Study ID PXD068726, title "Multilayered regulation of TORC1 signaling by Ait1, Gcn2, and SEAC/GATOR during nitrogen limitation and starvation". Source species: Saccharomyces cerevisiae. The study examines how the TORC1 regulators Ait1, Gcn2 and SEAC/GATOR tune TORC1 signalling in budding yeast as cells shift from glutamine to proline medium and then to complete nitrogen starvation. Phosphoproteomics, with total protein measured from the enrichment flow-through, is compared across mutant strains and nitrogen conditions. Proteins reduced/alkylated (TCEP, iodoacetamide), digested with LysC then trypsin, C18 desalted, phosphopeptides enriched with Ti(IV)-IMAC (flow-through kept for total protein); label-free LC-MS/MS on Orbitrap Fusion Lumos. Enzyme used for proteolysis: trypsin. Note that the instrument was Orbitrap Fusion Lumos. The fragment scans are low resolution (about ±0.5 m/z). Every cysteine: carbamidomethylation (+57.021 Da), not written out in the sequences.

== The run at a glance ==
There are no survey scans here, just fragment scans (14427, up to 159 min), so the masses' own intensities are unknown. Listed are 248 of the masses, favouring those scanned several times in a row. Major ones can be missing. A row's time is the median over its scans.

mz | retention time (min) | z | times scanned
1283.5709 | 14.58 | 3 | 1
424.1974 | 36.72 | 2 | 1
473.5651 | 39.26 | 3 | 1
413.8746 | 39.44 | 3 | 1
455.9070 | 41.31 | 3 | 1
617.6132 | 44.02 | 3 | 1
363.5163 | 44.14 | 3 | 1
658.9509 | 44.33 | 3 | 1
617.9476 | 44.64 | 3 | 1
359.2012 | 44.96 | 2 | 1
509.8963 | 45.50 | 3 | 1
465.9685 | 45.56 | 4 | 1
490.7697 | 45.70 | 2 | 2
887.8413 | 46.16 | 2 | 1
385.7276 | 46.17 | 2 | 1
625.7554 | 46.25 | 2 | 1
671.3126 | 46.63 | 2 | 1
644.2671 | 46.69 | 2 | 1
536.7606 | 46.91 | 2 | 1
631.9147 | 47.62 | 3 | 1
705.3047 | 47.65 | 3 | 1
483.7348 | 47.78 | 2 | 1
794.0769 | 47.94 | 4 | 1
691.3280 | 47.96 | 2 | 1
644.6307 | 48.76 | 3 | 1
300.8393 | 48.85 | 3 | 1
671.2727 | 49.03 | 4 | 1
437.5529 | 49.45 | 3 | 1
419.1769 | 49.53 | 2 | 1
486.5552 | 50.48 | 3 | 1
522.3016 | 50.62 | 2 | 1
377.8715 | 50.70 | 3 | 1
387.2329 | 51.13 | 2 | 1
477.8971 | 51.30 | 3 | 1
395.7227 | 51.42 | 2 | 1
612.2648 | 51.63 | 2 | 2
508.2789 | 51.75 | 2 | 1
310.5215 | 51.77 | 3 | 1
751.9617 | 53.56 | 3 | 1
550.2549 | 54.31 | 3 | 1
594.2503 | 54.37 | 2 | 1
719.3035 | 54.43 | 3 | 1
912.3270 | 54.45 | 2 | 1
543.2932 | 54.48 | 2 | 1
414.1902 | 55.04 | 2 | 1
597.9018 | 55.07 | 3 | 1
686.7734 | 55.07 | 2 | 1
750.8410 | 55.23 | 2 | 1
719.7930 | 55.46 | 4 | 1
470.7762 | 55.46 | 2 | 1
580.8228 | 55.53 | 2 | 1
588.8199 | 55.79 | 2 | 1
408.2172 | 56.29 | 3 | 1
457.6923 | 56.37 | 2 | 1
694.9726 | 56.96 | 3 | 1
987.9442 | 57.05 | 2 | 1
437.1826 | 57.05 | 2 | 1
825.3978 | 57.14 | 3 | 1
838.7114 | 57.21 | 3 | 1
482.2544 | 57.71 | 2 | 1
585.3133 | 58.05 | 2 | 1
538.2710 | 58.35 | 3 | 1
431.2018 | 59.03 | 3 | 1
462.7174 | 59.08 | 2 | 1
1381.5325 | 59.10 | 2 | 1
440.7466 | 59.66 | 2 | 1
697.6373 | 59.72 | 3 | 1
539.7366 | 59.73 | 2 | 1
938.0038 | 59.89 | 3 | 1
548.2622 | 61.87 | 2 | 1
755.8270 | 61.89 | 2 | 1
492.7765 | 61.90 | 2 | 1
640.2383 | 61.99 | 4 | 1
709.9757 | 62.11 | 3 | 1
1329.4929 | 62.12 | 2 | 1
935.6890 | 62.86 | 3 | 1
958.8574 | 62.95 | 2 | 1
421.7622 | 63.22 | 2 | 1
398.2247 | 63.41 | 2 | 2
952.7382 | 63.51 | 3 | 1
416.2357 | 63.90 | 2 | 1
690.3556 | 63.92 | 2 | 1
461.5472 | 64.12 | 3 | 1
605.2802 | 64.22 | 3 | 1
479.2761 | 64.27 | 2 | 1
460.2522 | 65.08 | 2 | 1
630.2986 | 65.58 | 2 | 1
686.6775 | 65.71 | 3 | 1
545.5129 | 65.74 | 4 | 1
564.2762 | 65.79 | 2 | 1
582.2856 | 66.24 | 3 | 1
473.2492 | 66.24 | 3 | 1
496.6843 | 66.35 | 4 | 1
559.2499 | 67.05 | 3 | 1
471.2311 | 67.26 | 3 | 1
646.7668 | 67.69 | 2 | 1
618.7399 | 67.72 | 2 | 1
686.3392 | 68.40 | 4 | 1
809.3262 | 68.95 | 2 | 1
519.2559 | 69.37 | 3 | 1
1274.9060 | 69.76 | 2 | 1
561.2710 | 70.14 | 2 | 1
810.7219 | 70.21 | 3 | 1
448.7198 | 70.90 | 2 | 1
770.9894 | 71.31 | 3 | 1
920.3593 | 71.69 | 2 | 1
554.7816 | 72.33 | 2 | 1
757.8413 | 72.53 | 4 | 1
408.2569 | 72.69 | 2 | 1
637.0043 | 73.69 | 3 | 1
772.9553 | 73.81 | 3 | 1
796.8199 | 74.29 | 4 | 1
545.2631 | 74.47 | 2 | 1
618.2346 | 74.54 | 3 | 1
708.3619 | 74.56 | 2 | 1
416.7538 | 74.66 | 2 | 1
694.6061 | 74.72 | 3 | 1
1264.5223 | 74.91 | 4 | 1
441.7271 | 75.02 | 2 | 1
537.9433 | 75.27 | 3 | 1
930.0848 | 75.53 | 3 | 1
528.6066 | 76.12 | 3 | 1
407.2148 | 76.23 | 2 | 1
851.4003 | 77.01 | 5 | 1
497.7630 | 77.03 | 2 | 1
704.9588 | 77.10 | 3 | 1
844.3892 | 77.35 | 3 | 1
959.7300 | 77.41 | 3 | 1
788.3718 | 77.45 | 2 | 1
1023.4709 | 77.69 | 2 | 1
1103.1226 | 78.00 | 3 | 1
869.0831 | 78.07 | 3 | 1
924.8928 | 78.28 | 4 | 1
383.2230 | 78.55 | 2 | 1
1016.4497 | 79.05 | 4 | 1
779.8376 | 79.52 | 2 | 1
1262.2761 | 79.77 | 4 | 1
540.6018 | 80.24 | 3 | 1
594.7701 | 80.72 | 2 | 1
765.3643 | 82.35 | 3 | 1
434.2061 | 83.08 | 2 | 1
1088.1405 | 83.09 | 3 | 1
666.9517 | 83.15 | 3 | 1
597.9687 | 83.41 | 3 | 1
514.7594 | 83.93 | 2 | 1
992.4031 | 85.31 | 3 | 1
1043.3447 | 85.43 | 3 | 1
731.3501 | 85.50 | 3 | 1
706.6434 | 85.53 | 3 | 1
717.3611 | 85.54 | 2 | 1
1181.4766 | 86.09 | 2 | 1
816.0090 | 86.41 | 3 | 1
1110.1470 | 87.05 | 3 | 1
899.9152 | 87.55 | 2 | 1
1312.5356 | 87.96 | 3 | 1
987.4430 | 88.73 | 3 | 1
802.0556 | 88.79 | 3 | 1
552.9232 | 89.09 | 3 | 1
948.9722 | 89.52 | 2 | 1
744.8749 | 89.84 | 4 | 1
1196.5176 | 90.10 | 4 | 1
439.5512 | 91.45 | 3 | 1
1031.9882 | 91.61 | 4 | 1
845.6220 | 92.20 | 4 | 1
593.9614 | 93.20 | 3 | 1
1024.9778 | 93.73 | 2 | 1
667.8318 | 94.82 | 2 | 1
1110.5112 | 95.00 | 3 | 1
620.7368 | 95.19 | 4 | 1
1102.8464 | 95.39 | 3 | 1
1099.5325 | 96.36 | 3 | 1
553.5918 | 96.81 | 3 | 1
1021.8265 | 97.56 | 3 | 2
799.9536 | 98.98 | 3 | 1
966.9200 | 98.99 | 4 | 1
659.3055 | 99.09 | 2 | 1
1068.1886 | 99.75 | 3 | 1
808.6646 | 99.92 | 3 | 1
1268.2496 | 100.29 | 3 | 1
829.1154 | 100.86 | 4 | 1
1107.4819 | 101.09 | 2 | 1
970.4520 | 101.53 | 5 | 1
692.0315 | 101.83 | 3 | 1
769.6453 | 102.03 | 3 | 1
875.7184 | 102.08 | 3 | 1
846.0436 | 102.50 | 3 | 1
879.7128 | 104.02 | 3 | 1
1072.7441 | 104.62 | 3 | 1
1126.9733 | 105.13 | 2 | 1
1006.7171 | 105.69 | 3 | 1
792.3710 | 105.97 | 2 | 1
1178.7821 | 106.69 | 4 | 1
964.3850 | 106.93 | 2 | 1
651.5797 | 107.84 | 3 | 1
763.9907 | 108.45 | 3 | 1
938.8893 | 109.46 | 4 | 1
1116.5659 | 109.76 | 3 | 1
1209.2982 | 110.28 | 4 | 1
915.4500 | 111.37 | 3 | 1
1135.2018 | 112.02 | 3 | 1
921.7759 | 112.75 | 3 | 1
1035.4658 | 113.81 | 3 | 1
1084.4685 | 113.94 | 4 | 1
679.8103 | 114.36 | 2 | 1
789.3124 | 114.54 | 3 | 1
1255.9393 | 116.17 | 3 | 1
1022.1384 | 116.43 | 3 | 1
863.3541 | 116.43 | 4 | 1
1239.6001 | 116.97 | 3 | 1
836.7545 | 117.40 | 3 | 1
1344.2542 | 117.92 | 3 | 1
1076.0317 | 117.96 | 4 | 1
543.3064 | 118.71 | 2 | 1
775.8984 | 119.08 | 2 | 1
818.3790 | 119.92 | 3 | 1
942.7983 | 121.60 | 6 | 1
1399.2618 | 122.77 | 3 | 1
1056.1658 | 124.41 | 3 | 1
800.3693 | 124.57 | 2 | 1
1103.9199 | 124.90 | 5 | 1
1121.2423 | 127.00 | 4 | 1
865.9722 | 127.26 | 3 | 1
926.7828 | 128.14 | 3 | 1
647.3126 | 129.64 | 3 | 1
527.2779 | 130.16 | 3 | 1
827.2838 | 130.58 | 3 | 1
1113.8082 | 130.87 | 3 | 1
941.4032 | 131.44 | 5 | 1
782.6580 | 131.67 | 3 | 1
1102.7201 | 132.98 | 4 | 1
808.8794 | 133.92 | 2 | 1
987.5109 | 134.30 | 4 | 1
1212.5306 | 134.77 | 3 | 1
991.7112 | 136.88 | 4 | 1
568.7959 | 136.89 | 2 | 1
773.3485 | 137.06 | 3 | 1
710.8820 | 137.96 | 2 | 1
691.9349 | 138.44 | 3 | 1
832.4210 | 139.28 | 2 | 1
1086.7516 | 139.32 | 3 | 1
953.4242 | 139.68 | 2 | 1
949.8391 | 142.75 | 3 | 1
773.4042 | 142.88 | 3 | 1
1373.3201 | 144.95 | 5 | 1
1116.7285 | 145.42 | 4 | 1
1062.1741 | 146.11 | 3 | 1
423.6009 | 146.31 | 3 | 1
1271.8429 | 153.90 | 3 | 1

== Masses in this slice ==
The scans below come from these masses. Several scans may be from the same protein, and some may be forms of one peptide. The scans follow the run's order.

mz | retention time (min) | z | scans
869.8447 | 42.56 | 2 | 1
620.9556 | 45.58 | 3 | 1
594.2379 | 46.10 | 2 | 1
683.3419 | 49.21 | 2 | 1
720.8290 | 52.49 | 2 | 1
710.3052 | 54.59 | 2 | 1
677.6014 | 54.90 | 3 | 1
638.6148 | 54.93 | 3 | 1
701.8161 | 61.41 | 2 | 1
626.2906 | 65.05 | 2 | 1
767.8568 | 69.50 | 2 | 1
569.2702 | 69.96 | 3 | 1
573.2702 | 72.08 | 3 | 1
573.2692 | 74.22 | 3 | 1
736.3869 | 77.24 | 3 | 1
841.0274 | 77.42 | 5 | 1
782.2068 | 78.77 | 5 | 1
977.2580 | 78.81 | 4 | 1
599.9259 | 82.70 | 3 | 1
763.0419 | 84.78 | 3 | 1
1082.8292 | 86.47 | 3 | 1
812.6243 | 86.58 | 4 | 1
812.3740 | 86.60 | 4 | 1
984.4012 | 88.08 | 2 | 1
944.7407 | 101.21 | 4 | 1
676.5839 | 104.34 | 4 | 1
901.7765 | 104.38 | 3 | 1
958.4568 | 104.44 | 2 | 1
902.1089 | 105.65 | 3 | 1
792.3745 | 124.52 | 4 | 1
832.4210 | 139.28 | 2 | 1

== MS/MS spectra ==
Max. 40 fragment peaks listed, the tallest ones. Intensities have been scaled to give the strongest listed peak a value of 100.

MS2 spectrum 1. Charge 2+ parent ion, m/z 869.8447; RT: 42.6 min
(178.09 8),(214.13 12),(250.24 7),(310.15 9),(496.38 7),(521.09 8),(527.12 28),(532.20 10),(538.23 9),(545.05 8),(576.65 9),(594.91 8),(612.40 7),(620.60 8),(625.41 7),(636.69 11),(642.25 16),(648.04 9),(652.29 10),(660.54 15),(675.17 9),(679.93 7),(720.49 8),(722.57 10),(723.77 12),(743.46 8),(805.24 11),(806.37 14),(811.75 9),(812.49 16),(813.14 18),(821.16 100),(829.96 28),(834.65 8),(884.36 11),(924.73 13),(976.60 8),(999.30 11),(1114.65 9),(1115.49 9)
Explained peaks:
821.16,parent-H3PO4²⁺
527.12,b_5-H3PO4
642.25,b_6-H3PO4
214.13,b_2
999.30,y_9
648.04,y_6 or b_12-H3PO4²⁺
1114.65,y_10
679.93,y_12²⁺
Peptide matches:
* RGS[Phospho]EDDTYSSSQGNR, probability 65%
* RGSEDDTYS[Phospho]SSQGNR, probability 5%
* RGSEDDT[Phospho]YSSSQGNR, probability 5%
* something else, probability 25%
These differ only in where the modification sits.
From: Cytosolic neutral trehalase (NTH1, P32356), if the peptide is right

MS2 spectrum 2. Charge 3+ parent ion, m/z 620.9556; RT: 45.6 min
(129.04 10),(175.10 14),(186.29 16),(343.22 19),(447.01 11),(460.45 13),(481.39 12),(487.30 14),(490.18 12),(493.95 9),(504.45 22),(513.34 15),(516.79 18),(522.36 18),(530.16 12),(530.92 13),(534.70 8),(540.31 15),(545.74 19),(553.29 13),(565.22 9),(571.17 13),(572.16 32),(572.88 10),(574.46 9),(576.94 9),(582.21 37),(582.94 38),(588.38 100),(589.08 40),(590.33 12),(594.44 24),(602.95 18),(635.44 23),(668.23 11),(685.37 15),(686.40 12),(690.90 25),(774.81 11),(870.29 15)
Explained peaks:
582.21,b_4
504.45,b_9-H3PO4²⁺
513.34,y_4-H2O
685.37,y_6
540.31,y_10²⁺
175.10,y_1
553.29,b_9²⁺
Peptide matches:
* ERES[Phospho]SIGEHAPGAERR, probability 50%
* ERESS[Phospho]IGEHAPGAERR, probability 50%
These differ only in where the modification sits.
From: Inhibitor of glycogen debranching 1 (IGD1, P43598)

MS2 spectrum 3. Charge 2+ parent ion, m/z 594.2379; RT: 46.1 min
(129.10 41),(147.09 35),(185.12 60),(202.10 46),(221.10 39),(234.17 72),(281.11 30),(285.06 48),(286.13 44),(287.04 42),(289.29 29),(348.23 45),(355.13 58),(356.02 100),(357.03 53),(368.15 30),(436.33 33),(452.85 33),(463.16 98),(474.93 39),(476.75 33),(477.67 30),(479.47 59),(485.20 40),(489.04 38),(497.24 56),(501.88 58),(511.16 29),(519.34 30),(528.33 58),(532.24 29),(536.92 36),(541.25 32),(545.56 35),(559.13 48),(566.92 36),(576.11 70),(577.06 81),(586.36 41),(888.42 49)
Explained peaks:
463.16,y_4
234.17,y_2
185.12,b_2-NH3
888.42,y_8-H3PO4
202.10,b_2
348.23,y_3
129.10,y_1-H2O
545.56,parent-H3PO4²⁺
147.09,y_1
Peptide matches:
* SNS[Phospho]NELDNSK, probability 95%
From: Protein GIS4 (GIS4, Q04233)

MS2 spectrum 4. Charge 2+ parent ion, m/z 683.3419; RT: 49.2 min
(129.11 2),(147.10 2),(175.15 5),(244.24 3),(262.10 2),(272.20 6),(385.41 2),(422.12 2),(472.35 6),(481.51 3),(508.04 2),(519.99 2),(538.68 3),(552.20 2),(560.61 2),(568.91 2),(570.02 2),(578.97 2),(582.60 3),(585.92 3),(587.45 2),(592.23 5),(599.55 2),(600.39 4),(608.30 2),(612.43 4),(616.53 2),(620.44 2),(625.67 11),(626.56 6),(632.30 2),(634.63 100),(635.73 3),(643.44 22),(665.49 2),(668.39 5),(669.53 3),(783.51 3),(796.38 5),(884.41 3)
Explained peaks:
634.63,parent-H3PO4²⁺
472.35,y_4
796.38,b_7-H3PO4
668.39,b_6-H3PO4
175.15,y_1
600.39,y_5
884.41,y_8-H3PO4
244.24,y_2-H2O
783.51,y_7-H3PO4
262.10,y_2
570.02,y_9²⁺
599.55,b_5
Peptide matches:
* LNRTNS[Phospho]QPLSR, probability 95%
From: Phosphatidylinositol 4-kinase PIK1 (PIK1, P39104)

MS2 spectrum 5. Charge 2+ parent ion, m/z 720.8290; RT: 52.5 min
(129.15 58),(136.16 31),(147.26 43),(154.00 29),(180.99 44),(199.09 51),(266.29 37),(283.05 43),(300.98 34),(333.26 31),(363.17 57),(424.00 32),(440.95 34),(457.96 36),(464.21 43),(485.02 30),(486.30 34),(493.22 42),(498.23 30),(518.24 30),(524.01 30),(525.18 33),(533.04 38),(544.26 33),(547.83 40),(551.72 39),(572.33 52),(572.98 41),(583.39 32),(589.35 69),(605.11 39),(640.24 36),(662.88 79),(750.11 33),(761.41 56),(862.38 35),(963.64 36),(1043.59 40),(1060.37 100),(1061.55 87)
Explained peaks:
1060.37,y_11
589.35,y_6
129.15,y_1-H2O
363.17,b_3-H2O
761.41,y_8
147.26,y_1
283.05,b_3-H3PO4
963.64,y_10
862.38,y_9
333.26,y_3
518.24,y_5
Peptide matches:
* QAT[Phospho]PTTTAAANGEK, probability 98%
From: Translation initiation factor eIF2B subunit delta (GCD2, P12754)

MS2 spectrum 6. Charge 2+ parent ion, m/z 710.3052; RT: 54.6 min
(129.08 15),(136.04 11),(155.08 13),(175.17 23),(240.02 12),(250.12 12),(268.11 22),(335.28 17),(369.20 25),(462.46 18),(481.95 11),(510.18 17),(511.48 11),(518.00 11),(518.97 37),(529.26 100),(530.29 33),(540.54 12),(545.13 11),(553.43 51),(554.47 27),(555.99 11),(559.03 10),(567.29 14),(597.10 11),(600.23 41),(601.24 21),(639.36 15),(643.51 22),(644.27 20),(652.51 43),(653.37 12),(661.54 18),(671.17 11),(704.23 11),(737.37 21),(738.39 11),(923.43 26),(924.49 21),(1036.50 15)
Explained peaks:
529.26,y_5
553.43,y_11-H3PO4²⁺
600.23,y_6
518.97,y_10²⁺
530.29,y_5 iso1
923.43,y_9
369.20,y_7²⁺
175.17,y_1
737.37,y_7
601.24,y_6 iso1
661.54,parent-H3PO4²⁺
462.46,y_9²⁺
1036.50,y_10
738.39,y_7 iso1
Peptide matches:
* ESS[Phospho]IGEHAPGAER, probability 70%
* ES[Phospho]SIGEHAPGAER, probability 25%
These differ only in where the modification sits.
From: Inhibitor of glycogen debranching 1 (IGD1, P43598)

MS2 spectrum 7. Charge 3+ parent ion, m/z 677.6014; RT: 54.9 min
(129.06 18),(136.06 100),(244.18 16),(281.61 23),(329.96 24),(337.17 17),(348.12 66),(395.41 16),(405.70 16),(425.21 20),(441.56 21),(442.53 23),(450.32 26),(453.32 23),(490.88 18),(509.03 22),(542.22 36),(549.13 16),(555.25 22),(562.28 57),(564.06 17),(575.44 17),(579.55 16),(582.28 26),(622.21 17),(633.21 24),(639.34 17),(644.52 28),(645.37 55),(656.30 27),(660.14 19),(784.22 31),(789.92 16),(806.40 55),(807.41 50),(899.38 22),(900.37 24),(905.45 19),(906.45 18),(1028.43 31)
Explained peaks:
136.06,Imm-Y
562.28,y_4
806.40,y_6
645.37,parent-H3PO4³⁺
784.22,b_7-H3PO4
1028.43,b_9-H3PO4
656.30,b_6-H3PO4
450.32,b_8-H3PO4²⁺
281.61,y_4²⁺
453.32,y_7²⁺
899.38,b_8-H3PO4
441.56,b_7²⁺
425.21,y_3
905.45,y_7
129.06,a_1
564.06,b_9²⁺ or b_10-H3PO4²⁺
575.44,y_9²⁺
639.34,y_10²⁺
244.18,y_2-H2O
Peptide matches:
* REDES[Phospho]GQDEVEDHYSR, probability 90%
From: Protein GIS4 (GIS4, Q04233)

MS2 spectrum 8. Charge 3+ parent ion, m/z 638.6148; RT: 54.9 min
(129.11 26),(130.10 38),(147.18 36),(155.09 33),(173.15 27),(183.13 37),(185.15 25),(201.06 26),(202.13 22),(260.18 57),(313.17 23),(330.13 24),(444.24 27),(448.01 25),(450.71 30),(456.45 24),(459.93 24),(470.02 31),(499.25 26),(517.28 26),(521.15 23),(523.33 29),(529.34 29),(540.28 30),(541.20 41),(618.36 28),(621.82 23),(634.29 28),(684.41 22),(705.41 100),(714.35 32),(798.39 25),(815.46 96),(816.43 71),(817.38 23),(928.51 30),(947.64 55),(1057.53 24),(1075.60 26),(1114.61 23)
Explained peaks:
815.46,y_7
541.20,b_10-H2O²⁺
130.10,y_1-NH3
183.13,b_2-H2O
147.18,y_1
714.35,y_6
928.51,y_8
529.34,y_9²⁺
173.15,a_2
201.06,b_2
499.25,y_4
129.11,y_1-H2O
798.39,y_7-NH3
1057.53,y_9
330.13,b_3
1114.61,y_10
Peptide matches:
* EAETTS[Phospho]TGEITTNNHTK, probability 45%
* EAETT[Phospho]STGEITTNNHTK, probability 25%
* EAET[Phospho]TSTGEITTNNHTK, probability 20%
* EAETTST[Phospho]GEITTNNHTK, probability 10%
These differ only in where the modification sits.
From: Weak acid resistance protein 1 (WAR1, Q03631)

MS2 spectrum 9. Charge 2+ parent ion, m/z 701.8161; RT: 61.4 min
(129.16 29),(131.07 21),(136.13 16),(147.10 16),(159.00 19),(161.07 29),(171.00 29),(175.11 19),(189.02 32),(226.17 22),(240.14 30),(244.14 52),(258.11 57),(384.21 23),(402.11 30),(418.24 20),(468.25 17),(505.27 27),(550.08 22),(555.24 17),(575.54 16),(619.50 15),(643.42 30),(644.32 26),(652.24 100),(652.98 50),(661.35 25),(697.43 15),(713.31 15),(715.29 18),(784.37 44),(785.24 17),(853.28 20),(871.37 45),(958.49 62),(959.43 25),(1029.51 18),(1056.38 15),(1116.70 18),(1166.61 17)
Explained peaks:
958.49,y_10-H3PO4
258.11,b_3-H2O
244.14,y_2
652.98,parent-H3PO4²⁺
871.37,y_9-H3PO4
784.37,y_8-H3PO4
189.02,b_2
402.11,y_4
129.16,y_1-H2O
161.07,a_2
171.00,b_2-H2O
959.43,y_10-H3PO4 iso1
661.35,b_8-H3PO4
384.21,y_4-H2O
226.17,y_2-H2O
1029.51,y_11-H3PO4
1116.70,y_12-H3PO4
785.24,y_8-H3PO4 iso1
147.10,y_1
713.31,y_7-H3PO4
1056.38,y_10
Peptide matches:
* TSSASSAS[Phospho]LEGTPK, probability 80%
* TSSASSASLEGT[Phospho]PK, probability 15%
These differ only in where the modification sits.
From: Phosphatidylinositol 4-kinase PIK1 (PIK1, P39104)

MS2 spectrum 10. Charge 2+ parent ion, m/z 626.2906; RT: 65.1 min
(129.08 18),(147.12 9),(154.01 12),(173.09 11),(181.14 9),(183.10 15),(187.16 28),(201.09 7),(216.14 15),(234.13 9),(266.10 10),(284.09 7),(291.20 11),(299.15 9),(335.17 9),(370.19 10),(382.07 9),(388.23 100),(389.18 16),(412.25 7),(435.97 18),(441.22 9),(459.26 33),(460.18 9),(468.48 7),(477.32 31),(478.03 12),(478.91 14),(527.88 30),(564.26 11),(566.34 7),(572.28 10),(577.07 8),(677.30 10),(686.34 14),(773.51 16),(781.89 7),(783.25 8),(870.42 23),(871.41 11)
Explained peaks:
388.23,y_4
459.26,y_5
477.32,y_10-H3PO4²⁺
870.42,y_9
129.08,y_1-H2O
435.97,y_9²⁺
389.18,y_4 iso1
773.51,y_8
183.10,b_2-H2O
216.14,y_2-H2O
686.34,y_7
173.09,a_2
871.41,y_9 iso1
291.20,y_3
572.28,y_6
370.19,y_4-H2O
147.12,y_1
234.13,y_2
441.22,y_5-H2O
460.18,y_5 iso1
382.07,b_3
566.34,b_5
201.09,b_2
284.09,b_3-H3PO4
Peptide matches:
* EAT[Phospho]PSNIAPGSK, probability 99%
From: Protein HIR2 (HIR2, P32480)

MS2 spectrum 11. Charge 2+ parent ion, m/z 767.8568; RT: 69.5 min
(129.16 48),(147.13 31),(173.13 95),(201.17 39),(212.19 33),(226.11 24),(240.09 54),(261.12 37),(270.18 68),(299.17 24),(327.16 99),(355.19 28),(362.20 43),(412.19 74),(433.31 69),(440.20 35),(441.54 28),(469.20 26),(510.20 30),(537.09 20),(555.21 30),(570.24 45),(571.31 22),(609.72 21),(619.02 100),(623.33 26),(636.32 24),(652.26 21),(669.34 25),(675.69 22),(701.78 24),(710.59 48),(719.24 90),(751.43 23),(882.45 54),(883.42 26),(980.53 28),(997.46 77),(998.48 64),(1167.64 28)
Explained peaks:
619.02,y_12-H3PO4²⁺
327.16,b_4-H3PO4
173.13,a_2
719.24,parent-H3PO4²⁺
997.46,y_9
433.31,y_4
270.18,b_3-H3PO4
882.45,y_8
129.16,y_1-H2O
570.24,y_5
362.20,y_3
201.17,b_2
261.12,y_2
440.20,b_5-H3PO4
147.13,y_1
555.21,b_6-H3PO4
510.20,a_5
980.53,y_9-NH3
1167.64,y_11
883.42,y_8 iso1
669.34,b_7-H3PO4
751.43,y_7-NH3
571.31,y_5 iso1
Peptide matches:
* SLS[Phospho]GIDNPTHATNK, probability 95%
From: Protein GIS4 (GIS4, Q04233)

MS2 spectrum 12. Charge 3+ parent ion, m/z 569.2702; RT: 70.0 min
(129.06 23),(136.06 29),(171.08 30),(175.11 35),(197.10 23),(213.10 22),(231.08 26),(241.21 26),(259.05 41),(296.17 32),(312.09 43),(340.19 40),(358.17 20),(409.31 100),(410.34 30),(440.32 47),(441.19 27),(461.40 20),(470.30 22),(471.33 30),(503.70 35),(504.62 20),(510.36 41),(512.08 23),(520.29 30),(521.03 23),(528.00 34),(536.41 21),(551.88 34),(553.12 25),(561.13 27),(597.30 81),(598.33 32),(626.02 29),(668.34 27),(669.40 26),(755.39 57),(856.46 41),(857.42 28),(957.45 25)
Explained peaks:
409.31,y_3
597.30,y_5
755.39,y_7
312.09,y_2
510.36,y_4
856.46,y_8
259.05,b_2
340.19,b_3-H2O
175.11,y_1
528.00,y_10²⁺
598.33,y_5 iso1
410.34,y_3 iso1
471.33,b_4
626.02,y_12-H3PO4²⁺
857.42,y_8 iso1
668.34,y_6
231.08,a_2
957.45,y_9
470.30,y_9-H2O²⁺
358.17,b_3
Peptide matches:
* EEVLT[Phospho]PTTSASTPHR, probability 95%
From: Low affinity vacuolar monovalent cation/H(+) antiporter (VNX1, P42839)

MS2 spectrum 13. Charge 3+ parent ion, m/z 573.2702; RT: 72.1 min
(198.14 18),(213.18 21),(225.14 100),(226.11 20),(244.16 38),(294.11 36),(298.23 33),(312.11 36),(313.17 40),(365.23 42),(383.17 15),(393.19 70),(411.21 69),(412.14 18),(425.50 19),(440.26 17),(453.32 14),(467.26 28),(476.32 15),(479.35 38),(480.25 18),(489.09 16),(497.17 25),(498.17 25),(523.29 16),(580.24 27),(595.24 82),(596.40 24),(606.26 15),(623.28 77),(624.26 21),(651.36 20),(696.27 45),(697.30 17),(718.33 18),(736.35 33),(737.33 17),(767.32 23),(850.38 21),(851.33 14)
Explained peaks:
225.14,b_2
595.24,y_5
623.28,b_6
393.19,b_4-H2O
411.21,b_4
696.27,y_6
244.16,y_2
312.11,b_3
294.11,b_3-H2O
298.23,y_5²⁺
736.35,b_7
467.26,b_9-H2O²⁺
498.17,y_4
497.17,y_5-H3PO4
596.40,y_5 iso1
767.32,y_7
624.26,b_6 iso1
850.38,b_8
718.33,b_7-H2O
412.14,b_4 iso1
697.30,y_6 iso1
606.26,y_11²⁺ or b_6-NH3
383.17,a_4
476.32,b_9²⁺
851.33,b_8 iso1
Peptide matches:
* SHSVPDLNTATPS[Phospho]SPK, probability 70%
* SHSVPDLNTATPSS[Phospho]PK, probability 25%
These differ only in where the modification sits.
From: Low affinity vacuolar monovalent cation/H(+) antiporter (VNX1, P42839)

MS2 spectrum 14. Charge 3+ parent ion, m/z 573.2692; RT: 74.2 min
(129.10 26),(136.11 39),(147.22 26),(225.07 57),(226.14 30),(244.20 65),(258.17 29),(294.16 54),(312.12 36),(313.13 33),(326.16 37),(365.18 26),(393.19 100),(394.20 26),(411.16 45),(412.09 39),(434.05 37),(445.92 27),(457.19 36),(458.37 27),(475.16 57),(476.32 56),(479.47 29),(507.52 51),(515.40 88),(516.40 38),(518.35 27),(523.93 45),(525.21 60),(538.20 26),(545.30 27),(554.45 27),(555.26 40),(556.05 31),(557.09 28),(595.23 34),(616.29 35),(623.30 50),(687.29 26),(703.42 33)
Explained peaks:
393.19,b_4-H2O
515.40,y_5
244.20,y_2
225.07,b_2
623.30,b_6
411.16,b_4
312.12,b_3
616.29,y_6
258.17,y_5²⁺
147.22,y_1
129.10,y_1-H2O
394.20,b_4-H2O iso1
687.29,y_7
Peptide matches:
* SHSVPDLNT[Phospho]ATPSSPK, probability 90%
* SHSVPDLNTAT[Phospho]PSSPK, probability 5%
These differ only in where the modification sits.
From: Low affinity vacuolar monovalent cation/H(+) antiporter (VNX1, P42839)

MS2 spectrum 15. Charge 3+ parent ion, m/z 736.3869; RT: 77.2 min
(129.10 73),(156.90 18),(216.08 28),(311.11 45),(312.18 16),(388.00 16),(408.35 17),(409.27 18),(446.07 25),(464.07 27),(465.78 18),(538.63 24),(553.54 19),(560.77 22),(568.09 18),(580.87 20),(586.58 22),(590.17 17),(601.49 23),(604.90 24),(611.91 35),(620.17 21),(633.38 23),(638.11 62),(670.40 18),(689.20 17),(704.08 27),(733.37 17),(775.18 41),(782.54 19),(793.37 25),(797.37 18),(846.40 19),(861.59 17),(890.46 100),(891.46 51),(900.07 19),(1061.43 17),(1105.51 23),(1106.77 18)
Explained peaks:
890.46,y_8 or b_8
129.10,a_1
311.11,b_3-H3PO4
704.08,parent-H3PO4³⁺
793.37,y_7 or b_7
1105.51,y_10
553.54,y_10²⁺
900.07,y_17²⁺
409.27,b_3
568.09,y_16³⁺
Peptide matches:
* RAT[Phospho]PVSTPVISKPSMTTTPR, probability 75%
* RATPVST[Phospho]PVISKPSMTTTPR, probability 10%
* something else, probability 15%
These differ only in where the modification sits.
From: Serine/threonine-protein kinase STE20 (STE20, Q03497)

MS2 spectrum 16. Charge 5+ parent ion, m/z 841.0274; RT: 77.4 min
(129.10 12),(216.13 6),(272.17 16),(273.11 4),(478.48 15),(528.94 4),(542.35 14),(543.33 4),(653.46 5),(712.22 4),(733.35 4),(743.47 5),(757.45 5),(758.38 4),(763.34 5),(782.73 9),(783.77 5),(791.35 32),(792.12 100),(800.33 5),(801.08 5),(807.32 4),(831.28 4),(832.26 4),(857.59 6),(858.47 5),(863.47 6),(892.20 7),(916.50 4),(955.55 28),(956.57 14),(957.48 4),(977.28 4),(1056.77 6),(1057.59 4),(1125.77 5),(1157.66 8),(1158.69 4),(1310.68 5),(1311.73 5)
Explained peaks:
792.12,y_22³⁺
955.55,y_9
478.48,y_9²⁺
542.35,y_5
956.57,y_9 iso1
1157.66,y_11
216.13,b_2
757.45,y_7
1125.77,b_21-H3PO4²⁺
1158.69,y_11 iso1
543.33,y_5 iso1
528.94,y_10²⁺
807.32,b_7
Peptide matches:
* SKTS[Phospho]PIISTAHTPQQVAQS[Phospho]PKAPAQETVTTPTSKPAQAR, probability 30%
* SKTS[Phospho]PIISTAHT[Phospho]PQQVAQSPKAPAQETVTTPTSKPAQAR, probability 15%
* SKTS[Phospho]PIIS[Phospho]TAHTPQQVAQSPKAPAQETVTTPTSKPAQAR, probability 5%
* SKTSPIISTAHT[Phospho]PQQVAQS[Phospho]PKAPAQETVTTPTSKPAQAR, probability 5%
* something else, probability 45%
These differ only in where the modification sits.
From: Serine/threonine-protein kinase STE20 (STE20, Q03497), if the peptide is right

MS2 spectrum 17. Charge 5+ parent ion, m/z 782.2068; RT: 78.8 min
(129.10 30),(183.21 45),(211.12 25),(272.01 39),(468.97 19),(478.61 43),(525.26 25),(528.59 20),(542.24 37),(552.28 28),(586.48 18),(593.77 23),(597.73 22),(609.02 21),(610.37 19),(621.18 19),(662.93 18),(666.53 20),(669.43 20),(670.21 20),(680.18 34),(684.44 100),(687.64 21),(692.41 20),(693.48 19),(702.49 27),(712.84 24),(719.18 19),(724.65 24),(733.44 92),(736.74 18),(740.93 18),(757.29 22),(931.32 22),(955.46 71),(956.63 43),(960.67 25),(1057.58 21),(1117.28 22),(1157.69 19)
Explained peaks:
955.46,y_9
956.63,y_9 iso1
478.61,y_9²⁺
272.01,y_5²⁺
542.24,y_5
525.26,y_5-NH3
593.77,b_11²⁺
757.29,y_7
609.02,b_12-H3PO4²⁺
670.21,y_6
1157.69,y_11
Peptide matches:
* TS[Phospho]PIISTAHTPQQVAQSPKAPAQETVTTPTSKPAQAR at M+1, probability 25%
* TSPIISTAHTPQQVAQS[Phospho]PKAPAQETVTTPTSKPAQAR at M+1, probability 20%
* TSPIISTAHT[Phospho]PQQVAQSPKAPAQETVTTPTSKPAQAR at M+1, probability 15%
* TSPIISTAHTPQQVAQSPKAPAQET[Phospho]VTTPTSKPAQAR at M+1, probability 5%
* something else, probability 35%
These differ only in where the modification sits.
From: Serine/threonine-protein kinase STE20 (STE20, Q03497), if the peptide is right

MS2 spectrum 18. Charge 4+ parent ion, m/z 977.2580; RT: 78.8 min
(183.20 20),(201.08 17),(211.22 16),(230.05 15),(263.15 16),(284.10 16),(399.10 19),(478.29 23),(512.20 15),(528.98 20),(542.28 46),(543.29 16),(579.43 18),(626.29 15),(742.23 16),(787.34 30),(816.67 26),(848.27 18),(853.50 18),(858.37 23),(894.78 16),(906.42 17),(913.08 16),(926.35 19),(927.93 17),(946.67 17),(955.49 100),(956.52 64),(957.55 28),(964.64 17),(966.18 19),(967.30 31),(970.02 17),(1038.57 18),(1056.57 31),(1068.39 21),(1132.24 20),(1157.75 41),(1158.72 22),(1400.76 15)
Explained peaks:
955.49,y_9
956.52,y_9 iso1
542.28,y_5
1157.75,y_11
1056.57,y_10
858.37,y_8
478.29,y_9²⁺
1158.72,y_11 iso1
528.98,y_10²⁺
1132.24,y_32³⁺
399.10,b_4
1038.57,y_10-H2O
579.43,y_11²⁺
927.93,y_18²⁺
543.29,y_5 iso1
512.20,b_5
1400.76,y_26²⁺
Peptide matches:
* TSPIISTAHTPQQVAQS[Phospho]PKAPAQETVTTPTSKPAQAR, probability 40%
* TSPIISTAHT[Phospho]PQQVAQSPKAPAQETVTTPTSKPAQAR, probability 25%
* TSPIIS[Phospho]TAHTPQQVAQSPKAPAQETVTTPTSKPAQAR, probability 5%
* TS[Phospho]PIISTAHTPQQVAQSPKAPAQETVTTPTSKPAQAR, probability 5%
* something else, probability 25%
These differ only in where the modification sits.
From: Serine/threonine-protein kinase STE20 (STE20, Q03497), if the peptide is right

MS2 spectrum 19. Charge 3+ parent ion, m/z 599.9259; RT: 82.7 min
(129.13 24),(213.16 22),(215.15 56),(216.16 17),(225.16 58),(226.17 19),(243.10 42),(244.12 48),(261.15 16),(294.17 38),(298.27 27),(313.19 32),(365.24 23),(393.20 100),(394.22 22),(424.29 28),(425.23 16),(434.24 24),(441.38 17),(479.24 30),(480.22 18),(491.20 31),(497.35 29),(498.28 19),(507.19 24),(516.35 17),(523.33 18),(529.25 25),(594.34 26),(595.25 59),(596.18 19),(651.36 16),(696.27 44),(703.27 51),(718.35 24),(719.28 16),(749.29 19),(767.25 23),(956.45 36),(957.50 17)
Compared with scan 14, the neutral mass is about 79.97 Da heavier. Recurring here: that scan's b_2 and y_2. Moved by the same mass, divided by the ion's charge: that scan's b_4 to 491.20, b_6 to 703.27, y_5 to 595.25, y_5²⁺ to 298.27, y_6 to 696.27.
Explained peaks:
393.20,b_4-H3PO4
595.25,y_5
225.16,b_2
703.27,b_6
244.12,y_2
696.27,y_6
294.17,b_3-H3PO4
313.19,y_3-H3PO4
491.20,b_4
497.35,y_5-H3PO4
298.27,y_5²⁺
718.35,b_7-H3PO4
507.19,b_9-H2O²⁺
129.13,y_1-H2O
767.25,y_7
394.22,b_4-H3PO4 iso1
749.29,y_7-H2O
596.18,y_5 iso1
516.35,b_9²⁺
Peptide matches:
* SHS[Phospho]VPDLNTATPSS[Phospho]PK, probability 85%
* S[Phospho]HSVPDLNTATPSS[Phospho]PK, probability 10%
These differ only in where the modification sits.
From: Low affinity vacuolar monovalent cation/H(+) antiporter (VNX1, P42839)

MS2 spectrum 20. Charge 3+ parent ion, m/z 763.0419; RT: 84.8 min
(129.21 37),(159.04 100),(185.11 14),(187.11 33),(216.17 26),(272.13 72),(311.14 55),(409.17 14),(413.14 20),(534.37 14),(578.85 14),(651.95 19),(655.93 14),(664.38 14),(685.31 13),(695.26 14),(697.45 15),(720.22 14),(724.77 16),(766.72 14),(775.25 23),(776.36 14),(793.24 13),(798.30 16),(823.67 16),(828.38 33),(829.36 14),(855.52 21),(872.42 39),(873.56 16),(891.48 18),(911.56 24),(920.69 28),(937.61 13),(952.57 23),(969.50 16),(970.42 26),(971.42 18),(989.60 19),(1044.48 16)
Explained peaks:
272.13,y_2
311.14,b_3-H3PO4
872.42,y_8-H3PO4 or b_8-H2O
129.21,a_1
970.42,y_8
775.25,b_7-H2O or y_7-H3PO4
989.60,b_9
891.48,y_16²⁺ or b_9-H3PO4
971.42,y_8 iso1
798.30,y_14²⁺
578.85,b_16³⁺
664.38,a_6
409.17,b_3
793.24,b_7 or y_15-H3PO4²⁺
Peptide matches:
* RAT[Phospho]PVSTPVISKPSMTTT[Phospho]PR, probability 60%
* RAT[Phospho]PVSTPVISKPSMT[Phospho]TTPR, probability 10%
* RAT[Phospho]PVSTPVISKPSMTT[Phospho]TPR, probability 5%
* something else, probability 25%
These differ only in where the modification sits.
From: Serine/threonine-protein kinase STE20 (STE20, Q03497), if the peptide is right

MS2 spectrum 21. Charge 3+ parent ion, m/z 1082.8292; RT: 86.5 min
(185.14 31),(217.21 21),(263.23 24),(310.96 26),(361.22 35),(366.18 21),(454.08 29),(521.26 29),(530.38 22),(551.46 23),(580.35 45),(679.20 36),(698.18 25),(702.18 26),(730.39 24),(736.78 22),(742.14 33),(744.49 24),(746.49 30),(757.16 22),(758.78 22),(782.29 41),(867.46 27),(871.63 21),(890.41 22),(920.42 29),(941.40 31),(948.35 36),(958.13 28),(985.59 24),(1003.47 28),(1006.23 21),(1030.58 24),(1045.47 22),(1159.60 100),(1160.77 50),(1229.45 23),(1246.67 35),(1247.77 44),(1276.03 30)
Explained peaks:
1159.60,y_11
1160.77,y_11 iso1
580.35,y_11²⁺
679.20,b_6-H2O
948.35,y_9
361.22,y_3
1246.67,y_12
1276.03,y_24²⁺
702.18,b_14-H3PO4²⁺
1045.47,y_10-NH3
217.21,a_2
Peptide matches:
* EDAHEDPVSPKAGS[Phospho]EEEISPNSTSNVVVSR, probability 40%
* EDAHEDPVS[Phospho]PKAGSEEEISPNSTSNVVVSR, probability 25%
* EDAHEDPVSPKAGSEEEIS[Phospho]PNSTSNVVVSR, probability 20%
These differ only in where the modification sits.
From: Autophagy-related protein 19 (ATG19, P35193)

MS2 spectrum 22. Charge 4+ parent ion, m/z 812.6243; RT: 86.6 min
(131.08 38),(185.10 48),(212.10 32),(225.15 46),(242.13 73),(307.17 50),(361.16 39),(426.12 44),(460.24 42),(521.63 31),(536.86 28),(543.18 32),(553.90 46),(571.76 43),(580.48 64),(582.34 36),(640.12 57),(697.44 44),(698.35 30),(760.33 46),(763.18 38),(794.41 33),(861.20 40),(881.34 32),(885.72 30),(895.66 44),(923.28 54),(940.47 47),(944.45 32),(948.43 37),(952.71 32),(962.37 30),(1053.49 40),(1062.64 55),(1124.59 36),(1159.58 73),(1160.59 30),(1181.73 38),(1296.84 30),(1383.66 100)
Explained peaks:
1159.58,y_11
580.48,y_11²⁺
1062.64,y_10
760.33,y_7
697.44,y_20³⁺
895.66,b_17-H3PO4²⁺
460.24,y_4
361.16,y_3
948.43,y_9
944.45,b_17²⁺
1160.59,y_11 iso1
962.37,b_9-H3PO4
Peptide matches:
* EDAHEDPVS[Phospho]PKAGSEEEISPNSTSNVVVSR at M+1, probability 75%
* EDAHEDPVSPKAGS[Phospho]EEEISPNSTSNVVVSR at M+1, probability 10%
* EDAHEDPVSPKAGSEEEIS[Phospho]PNSTSNVVVSR at M+1, probability 5%
These differ only in where the modification sits.
From: Autophagy-related protein 19 (ATG19, P35193)

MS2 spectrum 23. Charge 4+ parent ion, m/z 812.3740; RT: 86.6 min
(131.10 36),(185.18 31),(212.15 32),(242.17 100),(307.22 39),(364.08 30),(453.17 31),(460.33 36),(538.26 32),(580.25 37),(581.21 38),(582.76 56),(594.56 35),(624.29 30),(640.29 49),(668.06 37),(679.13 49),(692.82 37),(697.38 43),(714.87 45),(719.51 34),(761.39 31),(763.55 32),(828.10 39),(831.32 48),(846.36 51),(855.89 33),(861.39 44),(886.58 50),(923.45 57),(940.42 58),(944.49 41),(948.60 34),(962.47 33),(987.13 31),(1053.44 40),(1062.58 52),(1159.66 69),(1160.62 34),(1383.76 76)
Explained peaks:
1159.66,y_11
1062.58,y_10
861.39,y_8
697.38,b_6 or y_20³⁺
944.49,b_17²⁺
460.33,y_4
594.56,b_11-H3PO4²⁺
948.60,y_9
1160.62,y_11 iso1
962.47,b_9-H3PO4
453.17,b_4
Peptide matches:
* EDAHEDPVS[Phospho]PKAGSEEEISPNSTSNVVVSR, probability 40%
* EDAHEDPVSPKAGS[Phospho]EEEISPNSTSNVVVSR, probability 30%
* EDAHEDPVSPKAGSEEEIS[Phospho]PNSTSNVVVSR, probability 20%
These differ only in where the modification sits.
From: Autophagy-related protein 19 (ATG19, P35193)

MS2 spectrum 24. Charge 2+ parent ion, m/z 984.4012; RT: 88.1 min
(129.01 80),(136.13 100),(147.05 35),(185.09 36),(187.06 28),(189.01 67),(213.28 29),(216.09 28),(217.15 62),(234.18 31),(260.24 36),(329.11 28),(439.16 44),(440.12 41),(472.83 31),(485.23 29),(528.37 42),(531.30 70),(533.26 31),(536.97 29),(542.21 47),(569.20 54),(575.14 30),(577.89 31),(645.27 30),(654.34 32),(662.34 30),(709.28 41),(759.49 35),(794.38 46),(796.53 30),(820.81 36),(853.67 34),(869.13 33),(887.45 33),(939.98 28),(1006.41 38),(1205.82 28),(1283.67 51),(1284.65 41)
Explained peaks: no ion series assigned
Peptide matches: unknown

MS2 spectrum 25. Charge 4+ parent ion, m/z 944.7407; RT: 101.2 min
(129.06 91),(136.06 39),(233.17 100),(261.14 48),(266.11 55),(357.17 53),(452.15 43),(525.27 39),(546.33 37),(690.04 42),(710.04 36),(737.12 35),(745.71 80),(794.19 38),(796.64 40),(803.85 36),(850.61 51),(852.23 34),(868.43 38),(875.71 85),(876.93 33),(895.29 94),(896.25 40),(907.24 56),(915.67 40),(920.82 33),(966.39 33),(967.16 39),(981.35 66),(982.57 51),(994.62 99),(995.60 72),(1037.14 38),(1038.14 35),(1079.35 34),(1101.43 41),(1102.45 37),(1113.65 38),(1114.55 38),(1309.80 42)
Explained peaks:
233.17,a_2
994.62,b_9
129.06,y_1-H2O
875.71,b_18²⁺
995.60,b_9 iso1
357.17,y_3
261.14,b_2
1101.43,b_22²⁺
796.64,b_16²⁺
525.27,y_5-H3PO4
1113.65,y_11-H3PO4
1037.14,b_21²⁺
868.43,y_9-H3PO4
546.33,b_10²⁺
737.12,y_6
966.39,y_9
Peptide matches:
* FIPSRPAPKPPSSASASAPIIKS[Phospho]PVMNSAANVS[Phospho]PLK at M+1, probability 85%
* something else, probability 15%
From: Serine/threonine-protein kinase STE20 (STE20, Q03497)

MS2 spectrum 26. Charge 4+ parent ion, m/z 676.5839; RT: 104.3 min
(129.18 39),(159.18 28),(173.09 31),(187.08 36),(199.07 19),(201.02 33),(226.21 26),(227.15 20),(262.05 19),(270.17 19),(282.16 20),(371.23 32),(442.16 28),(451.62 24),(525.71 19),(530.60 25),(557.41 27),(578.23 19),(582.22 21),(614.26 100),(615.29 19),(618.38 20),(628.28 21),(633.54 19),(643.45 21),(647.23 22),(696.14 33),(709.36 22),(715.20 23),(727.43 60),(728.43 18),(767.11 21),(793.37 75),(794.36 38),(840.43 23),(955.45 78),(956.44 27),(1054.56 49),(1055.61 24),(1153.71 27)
Explained peaks:
614.26,y_6
955.45,y_9
727.43,y_7
1054.56,y_10
129.18,y_1-H2O
187.08,b_2
371.23,y_3
159.18,a_2
442.16,y_4
956.44,y_9 iso1
1153.71,y_11 or y_22-H3PO4²⁺
557.41,y_5
1055.61,y_10 iso1
840.43,y_8
709.36,y_7-H2O
628.28,y_12²⁺
282.16,b_3-H2O
615.29,y_6 iso1
728.43,y_7 iso1
Peptide matches:
* VSLSSPKS[Phospho]PQENDTVVDILGDAHSK, probability 50%
* VSLSS[Phospho]PKSPQENDTVVDILGDAHSK, probability 35%
* VSLS[Phospho]SPKSPQENDTVVDILGDAHSK, probability 5%
These differ only in where the modification sits.
From: ADP-ribosylation factor-binding protein GGA1 (GGA1, Q06336)

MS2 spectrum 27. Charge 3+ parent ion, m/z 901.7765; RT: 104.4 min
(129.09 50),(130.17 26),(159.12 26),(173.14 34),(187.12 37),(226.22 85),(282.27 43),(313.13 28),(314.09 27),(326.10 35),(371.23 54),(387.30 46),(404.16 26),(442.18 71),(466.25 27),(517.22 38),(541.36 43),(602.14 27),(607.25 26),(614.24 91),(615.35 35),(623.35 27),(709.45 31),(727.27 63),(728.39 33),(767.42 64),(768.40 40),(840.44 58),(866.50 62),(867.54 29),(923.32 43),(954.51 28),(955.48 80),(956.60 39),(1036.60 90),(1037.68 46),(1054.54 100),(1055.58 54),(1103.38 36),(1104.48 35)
Explained peaks:
1054.54,y_10
614.24,y_6
955.48,y_9
442.18,y_4
727.27,y_7
840.44,y_8
1055.58,y_10 iso1
371.23,y_3
129.09,y_1-H2O
387.30,b_4
956.60,y_9 iso1
187.12,b_2
615.35,y_6 iso1
728.39,y_7 iso1
159.12,a_2
Peptide matches:
* VSLSSPKS[Phospho]PQENDTVVDILGDAHSK, probability 45%
* VSLSS[Phospho]PKSPQENDTVVDILGDAHSK, probability 35%
* something else, probability 20%
These differ only in where the modification sits.
From: ADP-ribosylation factor-binding protein GGA1 (GGA1, Q06336), if the peptide is right

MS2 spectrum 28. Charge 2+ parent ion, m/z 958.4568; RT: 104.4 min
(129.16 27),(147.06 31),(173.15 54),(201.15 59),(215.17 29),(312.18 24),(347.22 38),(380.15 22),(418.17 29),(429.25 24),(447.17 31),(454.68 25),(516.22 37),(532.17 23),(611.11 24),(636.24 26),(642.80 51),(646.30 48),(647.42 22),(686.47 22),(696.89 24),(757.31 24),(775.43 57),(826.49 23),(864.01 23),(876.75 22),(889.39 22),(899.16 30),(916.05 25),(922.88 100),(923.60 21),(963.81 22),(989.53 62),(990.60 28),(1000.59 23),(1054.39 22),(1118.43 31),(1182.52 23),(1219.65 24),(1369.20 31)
Explained peaks:
989.53,y_9
201.15,b_2
775.43,y_7
173.15,a_2
646.30,y_6
347.22,y_3
1118.43,y_10
147.06,y_1
418.17,y_4
990.60,y_9 iso1
129.16,y_1-H2O
1219.65,y_11
757.31,y_7-H2O
532.17,y_5
647.42,y_6 iso1
Peptide matches:
* LSLT[Phospho]DSTETIENNATVK, probability 70%
* LSLTDS[Phospho]TETIENNATVK, probability 25%
These differ only in where the modification sits.
From: Serine/threonine-protein kinase STE20 (STE20, Q03497)

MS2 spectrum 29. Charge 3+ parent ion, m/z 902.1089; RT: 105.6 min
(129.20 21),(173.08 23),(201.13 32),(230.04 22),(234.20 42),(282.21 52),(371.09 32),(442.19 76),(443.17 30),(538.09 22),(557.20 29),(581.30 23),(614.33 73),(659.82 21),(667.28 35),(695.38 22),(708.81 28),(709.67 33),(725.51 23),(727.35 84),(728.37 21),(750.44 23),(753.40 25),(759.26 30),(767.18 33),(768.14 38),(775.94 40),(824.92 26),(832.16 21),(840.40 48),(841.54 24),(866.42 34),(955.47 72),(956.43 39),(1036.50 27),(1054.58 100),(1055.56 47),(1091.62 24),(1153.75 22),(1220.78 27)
Explained peaks:
1054.58,y_10
727.35,y_7
442.19,y_4
614.33,y_6
955.47,y_9
282.21,b_3-H2O
840.40,y_8
1055.56,y_10 iso1
234.20,y_2
775.94,b_14²⁺
956.43,y_9 iso1
866.42,b_8
371.09,y_3
443.17,y_4 iso1
557.20,y_5
1036.50,y_10-H2O or b_19-H2O²⁺
841.54,y_8 iso1
1091.62,b_10
581.30,y_16³⁺
725.51,b_13²⁺
1153.75,y_11 or y_22-H3PO4²⁺
728.37,y_7 iso1
Peptide matches:
* VSLSS[Phospho]PKSPQENDTVVDILGDAHSK at M+1, probability 45%
* VSLSSPKS[Phospho]PQENDTVVDILGDAHSK at M+1, probability 25%
* VS[Phospho]LSSPKSPQENDTVVDILGDAHSK at M+1, probability 15%
* VSLS[Phospho]SPKSPQENDTVVDILGDAHSK at M+1, probability 10%
These differ only in where the modification sits.
From: ADP-ribosylation factor-binding protein GGA1 (GGA1, Q06336)

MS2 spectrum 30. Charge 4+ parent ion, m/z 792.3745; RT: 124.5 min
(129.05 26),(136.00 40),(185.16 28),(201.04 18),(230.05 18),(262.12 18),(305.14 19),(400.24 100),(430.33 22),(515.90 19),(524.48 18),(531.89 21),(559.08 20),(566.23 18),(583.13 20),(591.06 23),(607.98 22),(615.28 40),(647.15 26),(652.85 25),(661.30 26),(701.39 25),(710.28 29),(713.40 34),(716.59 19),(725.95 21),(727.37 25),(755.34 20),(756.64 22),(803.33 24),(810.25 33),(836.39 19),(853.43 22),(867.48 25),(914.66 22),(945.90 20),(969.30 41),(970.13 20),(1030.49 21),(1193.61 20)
Explained peaks:
400.24,y_3
969.30,y_17²⁺
136.00,Imm-Y
615.28,b_10²⁺ or b_11-H3PO4²⁺
713.40,y_6
810.25,y_7
129.05,y_1-H2O or a_1
867.48,y_8
853.43,b_7
1030.49,y_9
755.34,b_7-H3PO4
1193.61,y_10
836.39,b_7-NH3
515.90,y_9²⁺
566.23,b_10-H3PO4²⁺
Peptide matches:
* RLSS[Phospho]LSEFNDPFSNAEVYYGPPTDPRK, probability 35%
* RLS[Phospho]SLSEFNDPFSNAEVYYGPPTDPRK, probability 35%
* RLSSLS[Phospho]EFNDPFSNAEVYYGPPTDPRK, probability 20%
These differ only in where the modification sits.
From: Cytosolic neutral trehalase (NTH1, P32356)

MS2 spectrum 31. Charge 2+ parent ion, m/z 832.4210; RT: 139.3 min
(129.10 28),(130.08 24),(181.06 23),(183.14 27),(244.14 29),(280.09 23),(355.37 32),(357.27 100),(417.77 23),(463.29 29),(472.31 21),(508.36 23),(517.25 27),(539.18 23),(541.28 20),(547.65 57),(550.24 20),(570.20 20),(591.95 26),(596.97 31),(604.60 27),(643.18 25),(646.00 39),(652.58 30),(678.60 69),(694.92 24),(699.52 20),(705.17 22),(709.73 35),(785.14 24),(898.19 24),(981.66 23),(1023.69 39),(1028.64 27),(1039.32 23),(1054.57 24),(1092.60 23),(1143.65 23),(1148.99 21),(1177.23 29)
Explained peaks:
357.27,y_3
646.00,y_12-H3PO4²⁺
1023.69,y_9
129.10,y_1-H2O
694.92,y_12²⁺
1092.60,y_10-H3PO4
981.66,b_10-H3PO4
472.31,y_4
Peptide matches:
* SSTPTS[Phospho]PIDLIDPIK, probability 90%
* SSTPT[Phospho]SPIDLIDPIK, probability 5%
These differ only in where the modification sits.
From: Phosphatidylinositol 4-kinase PIK1 (PIK1, P39104)

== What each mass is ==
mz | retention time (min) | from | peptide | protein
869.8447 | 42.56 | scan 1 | RGS[Phospho]EDDTYSSSQGNR (uncertain) | NTH1, if the peptide is right
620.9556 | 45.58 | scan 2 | ERES[Phospho]SIGEHAPGAERR (site uncertain) | IGD1
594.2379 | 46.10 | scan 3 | SNS[Phospho]NELDNSK | GIS4
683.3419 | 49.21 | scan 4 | LNRTNS[Phospho]QPLSR | PIK1
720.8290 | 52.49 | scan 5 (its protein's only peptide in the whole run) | QAT[Phospho]PTTTAAANGEK | GCD2 (rests on one peptide)
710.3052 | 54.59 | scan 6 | ESS[Phospho]IGEHAPGAER (site uncertain) | IGD1
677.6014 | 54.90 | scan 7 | REDES[Phospho]GQDEVEDHYSR | GIS4
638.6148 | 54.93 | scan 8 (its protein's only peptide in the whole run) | EAETTS[Phospho]TGEITTNNHTK (site uncertain) | WAR1 (rests on one peptide)
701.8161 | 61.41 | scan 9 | TSSASSAS[Phospho]LEGTPK (site uncertain) | PIK1
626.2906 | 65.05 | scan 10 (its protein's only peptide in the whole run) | EAT[Phospho]PSNIAPGSK | HIR2 (rests on one peptide)
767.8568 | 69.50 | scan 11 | SLS[Phospho]GIDNPTHATNK | GIS4
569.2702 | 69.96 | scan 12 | EEVLT[Phospho]PTTSASTPHR | VNX1
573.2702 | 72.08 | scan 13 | SHSVPDLNTATPS[Phospho]SPK (site uncertain) | VNX1
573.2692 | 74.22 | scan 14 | SHSVPDLNT[Phospho]ATPSSPK (site uncertain) | VNX1
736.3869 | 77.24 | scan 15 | RAT[Phospho]PVSTPVISKPSMTTTPR (site uncertain) | STE20
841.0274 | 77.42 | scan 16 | SKTS[Phospho]PIISTAHTPQQVAQS[Phospho]PKAPAQETVTTPTSKPAQAR (only a guess) | STE20, if the peptide is right
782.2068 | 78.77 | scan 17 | TS[Phospho]PIISTAHTPQQVAQSPKAPAQETVTTPTSKPAQAR at M+1 (only a guess) | STE20, if the peptide is right
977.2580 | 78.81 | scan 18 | TSPIISTAHTPQQVAQS[Phospho]PKAPAQETVTTPTSKPAQAR (only a guess) | STE20, if the peptide is right
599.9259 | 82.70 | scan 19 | SHS[Phospho]VPDLNTATPSS[Phospho]PK (site uncertain) | VNX1
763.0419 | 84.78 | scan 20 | RAT[Phospho]PVSTPVISKPSMTTT[Phospho]PR (uncertain) | STE20, if the peptide is right
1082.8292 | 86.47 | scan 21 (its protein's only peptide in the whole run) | EDAHEDPVSPKAGS[Phospho]EEEISPNSTSNVVVSR (site uncertain) | ATG19 (rests on one peptide)
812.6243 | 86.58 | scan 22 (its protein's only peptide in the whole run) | EDAHEDPVS[Phospho]PKAGSEEEISPNSTSNVVVSR at M+1 (site uncertain) | ATG19 (rests on one peptide)
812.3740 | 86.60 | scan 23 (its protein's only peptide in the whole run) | EDAHEDPVS[Phospho]PKAGSEEEISPNSTSNVVVSR (site uncertain) | ATG19 (rests on one peptide)
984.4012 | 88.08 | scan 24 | no label | -
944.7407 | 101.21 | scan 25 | FIPSRPAPKPPSSASASAPIIKS[Phospho]PVMNSAANVS[Phospho]PLK at M+1 | STE20
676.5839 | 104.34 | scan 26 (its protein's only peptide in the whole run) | VSLSSPKS[Phospho]PQENDTVVDILGDAHSK (site uncertain) | GGA1 (rests on one peptide)
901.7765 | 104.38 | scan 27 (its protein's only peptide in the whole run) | VSLSSPKS[Phospho]PQENDTVVDILGDAHSK (only a guess) | GGA1, if the peptide is right (rests on one peptide)
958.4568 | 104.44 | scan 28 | LSLT[Phospho]DSTETIENNATVK (site uncertain) | STE20
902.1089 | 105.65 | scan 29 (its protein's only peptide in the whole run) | VSLSS[Phospho]PKSPQENDTVVDILGDAHSK at M+1 (site uncertain) | GGA1 (rests on one peptide)
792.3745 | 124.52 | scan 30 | RLSS[Phospho]LSEFNDPFSNAEVYYGPPTDPRK (site uncertain) | NTH1
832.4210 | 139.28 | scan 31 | SSTPTS[Phospho]PIDLIDPIK (site uncertain) | PIK1

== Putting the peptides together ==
- Scans 2 and 6: 2 peptides of Inhibitor of glycogen debranching 1 (IGD1, P43598). These scans cover residues 79-94 of its 195 residues.
- Scans 3, 7 and 11: 3 peptides of Protein GIS4 (GIS4, Q04233). These scans cover residues 300-315, 640-649 and 729-742 of its 774 residues.
- Scans 4, 9 and 31: 3 peptides of Phosphatidylinositol 4-kinase PIK1 (PIK1, P39104). These scans cover residues 231-245 and 377-401 of its 1066 residues.
- Scans 12, 13, 14 and 19: 2 peptides of Low affinity vacuolar monovalent cation/H(+) antiporter (VNX1, P42839). These scans cover residues 22-36 and 108-123 of its 908 residues.
- Scans 15, 25 and 28: 3 peptides of Serine/threonine-protein kinase STE20 (STE20, Q03497). These scans cover residues 164-180, 201-220 and 470-505 of its 939 residues. Scans 16, 17, 18 and 20 may belong here too.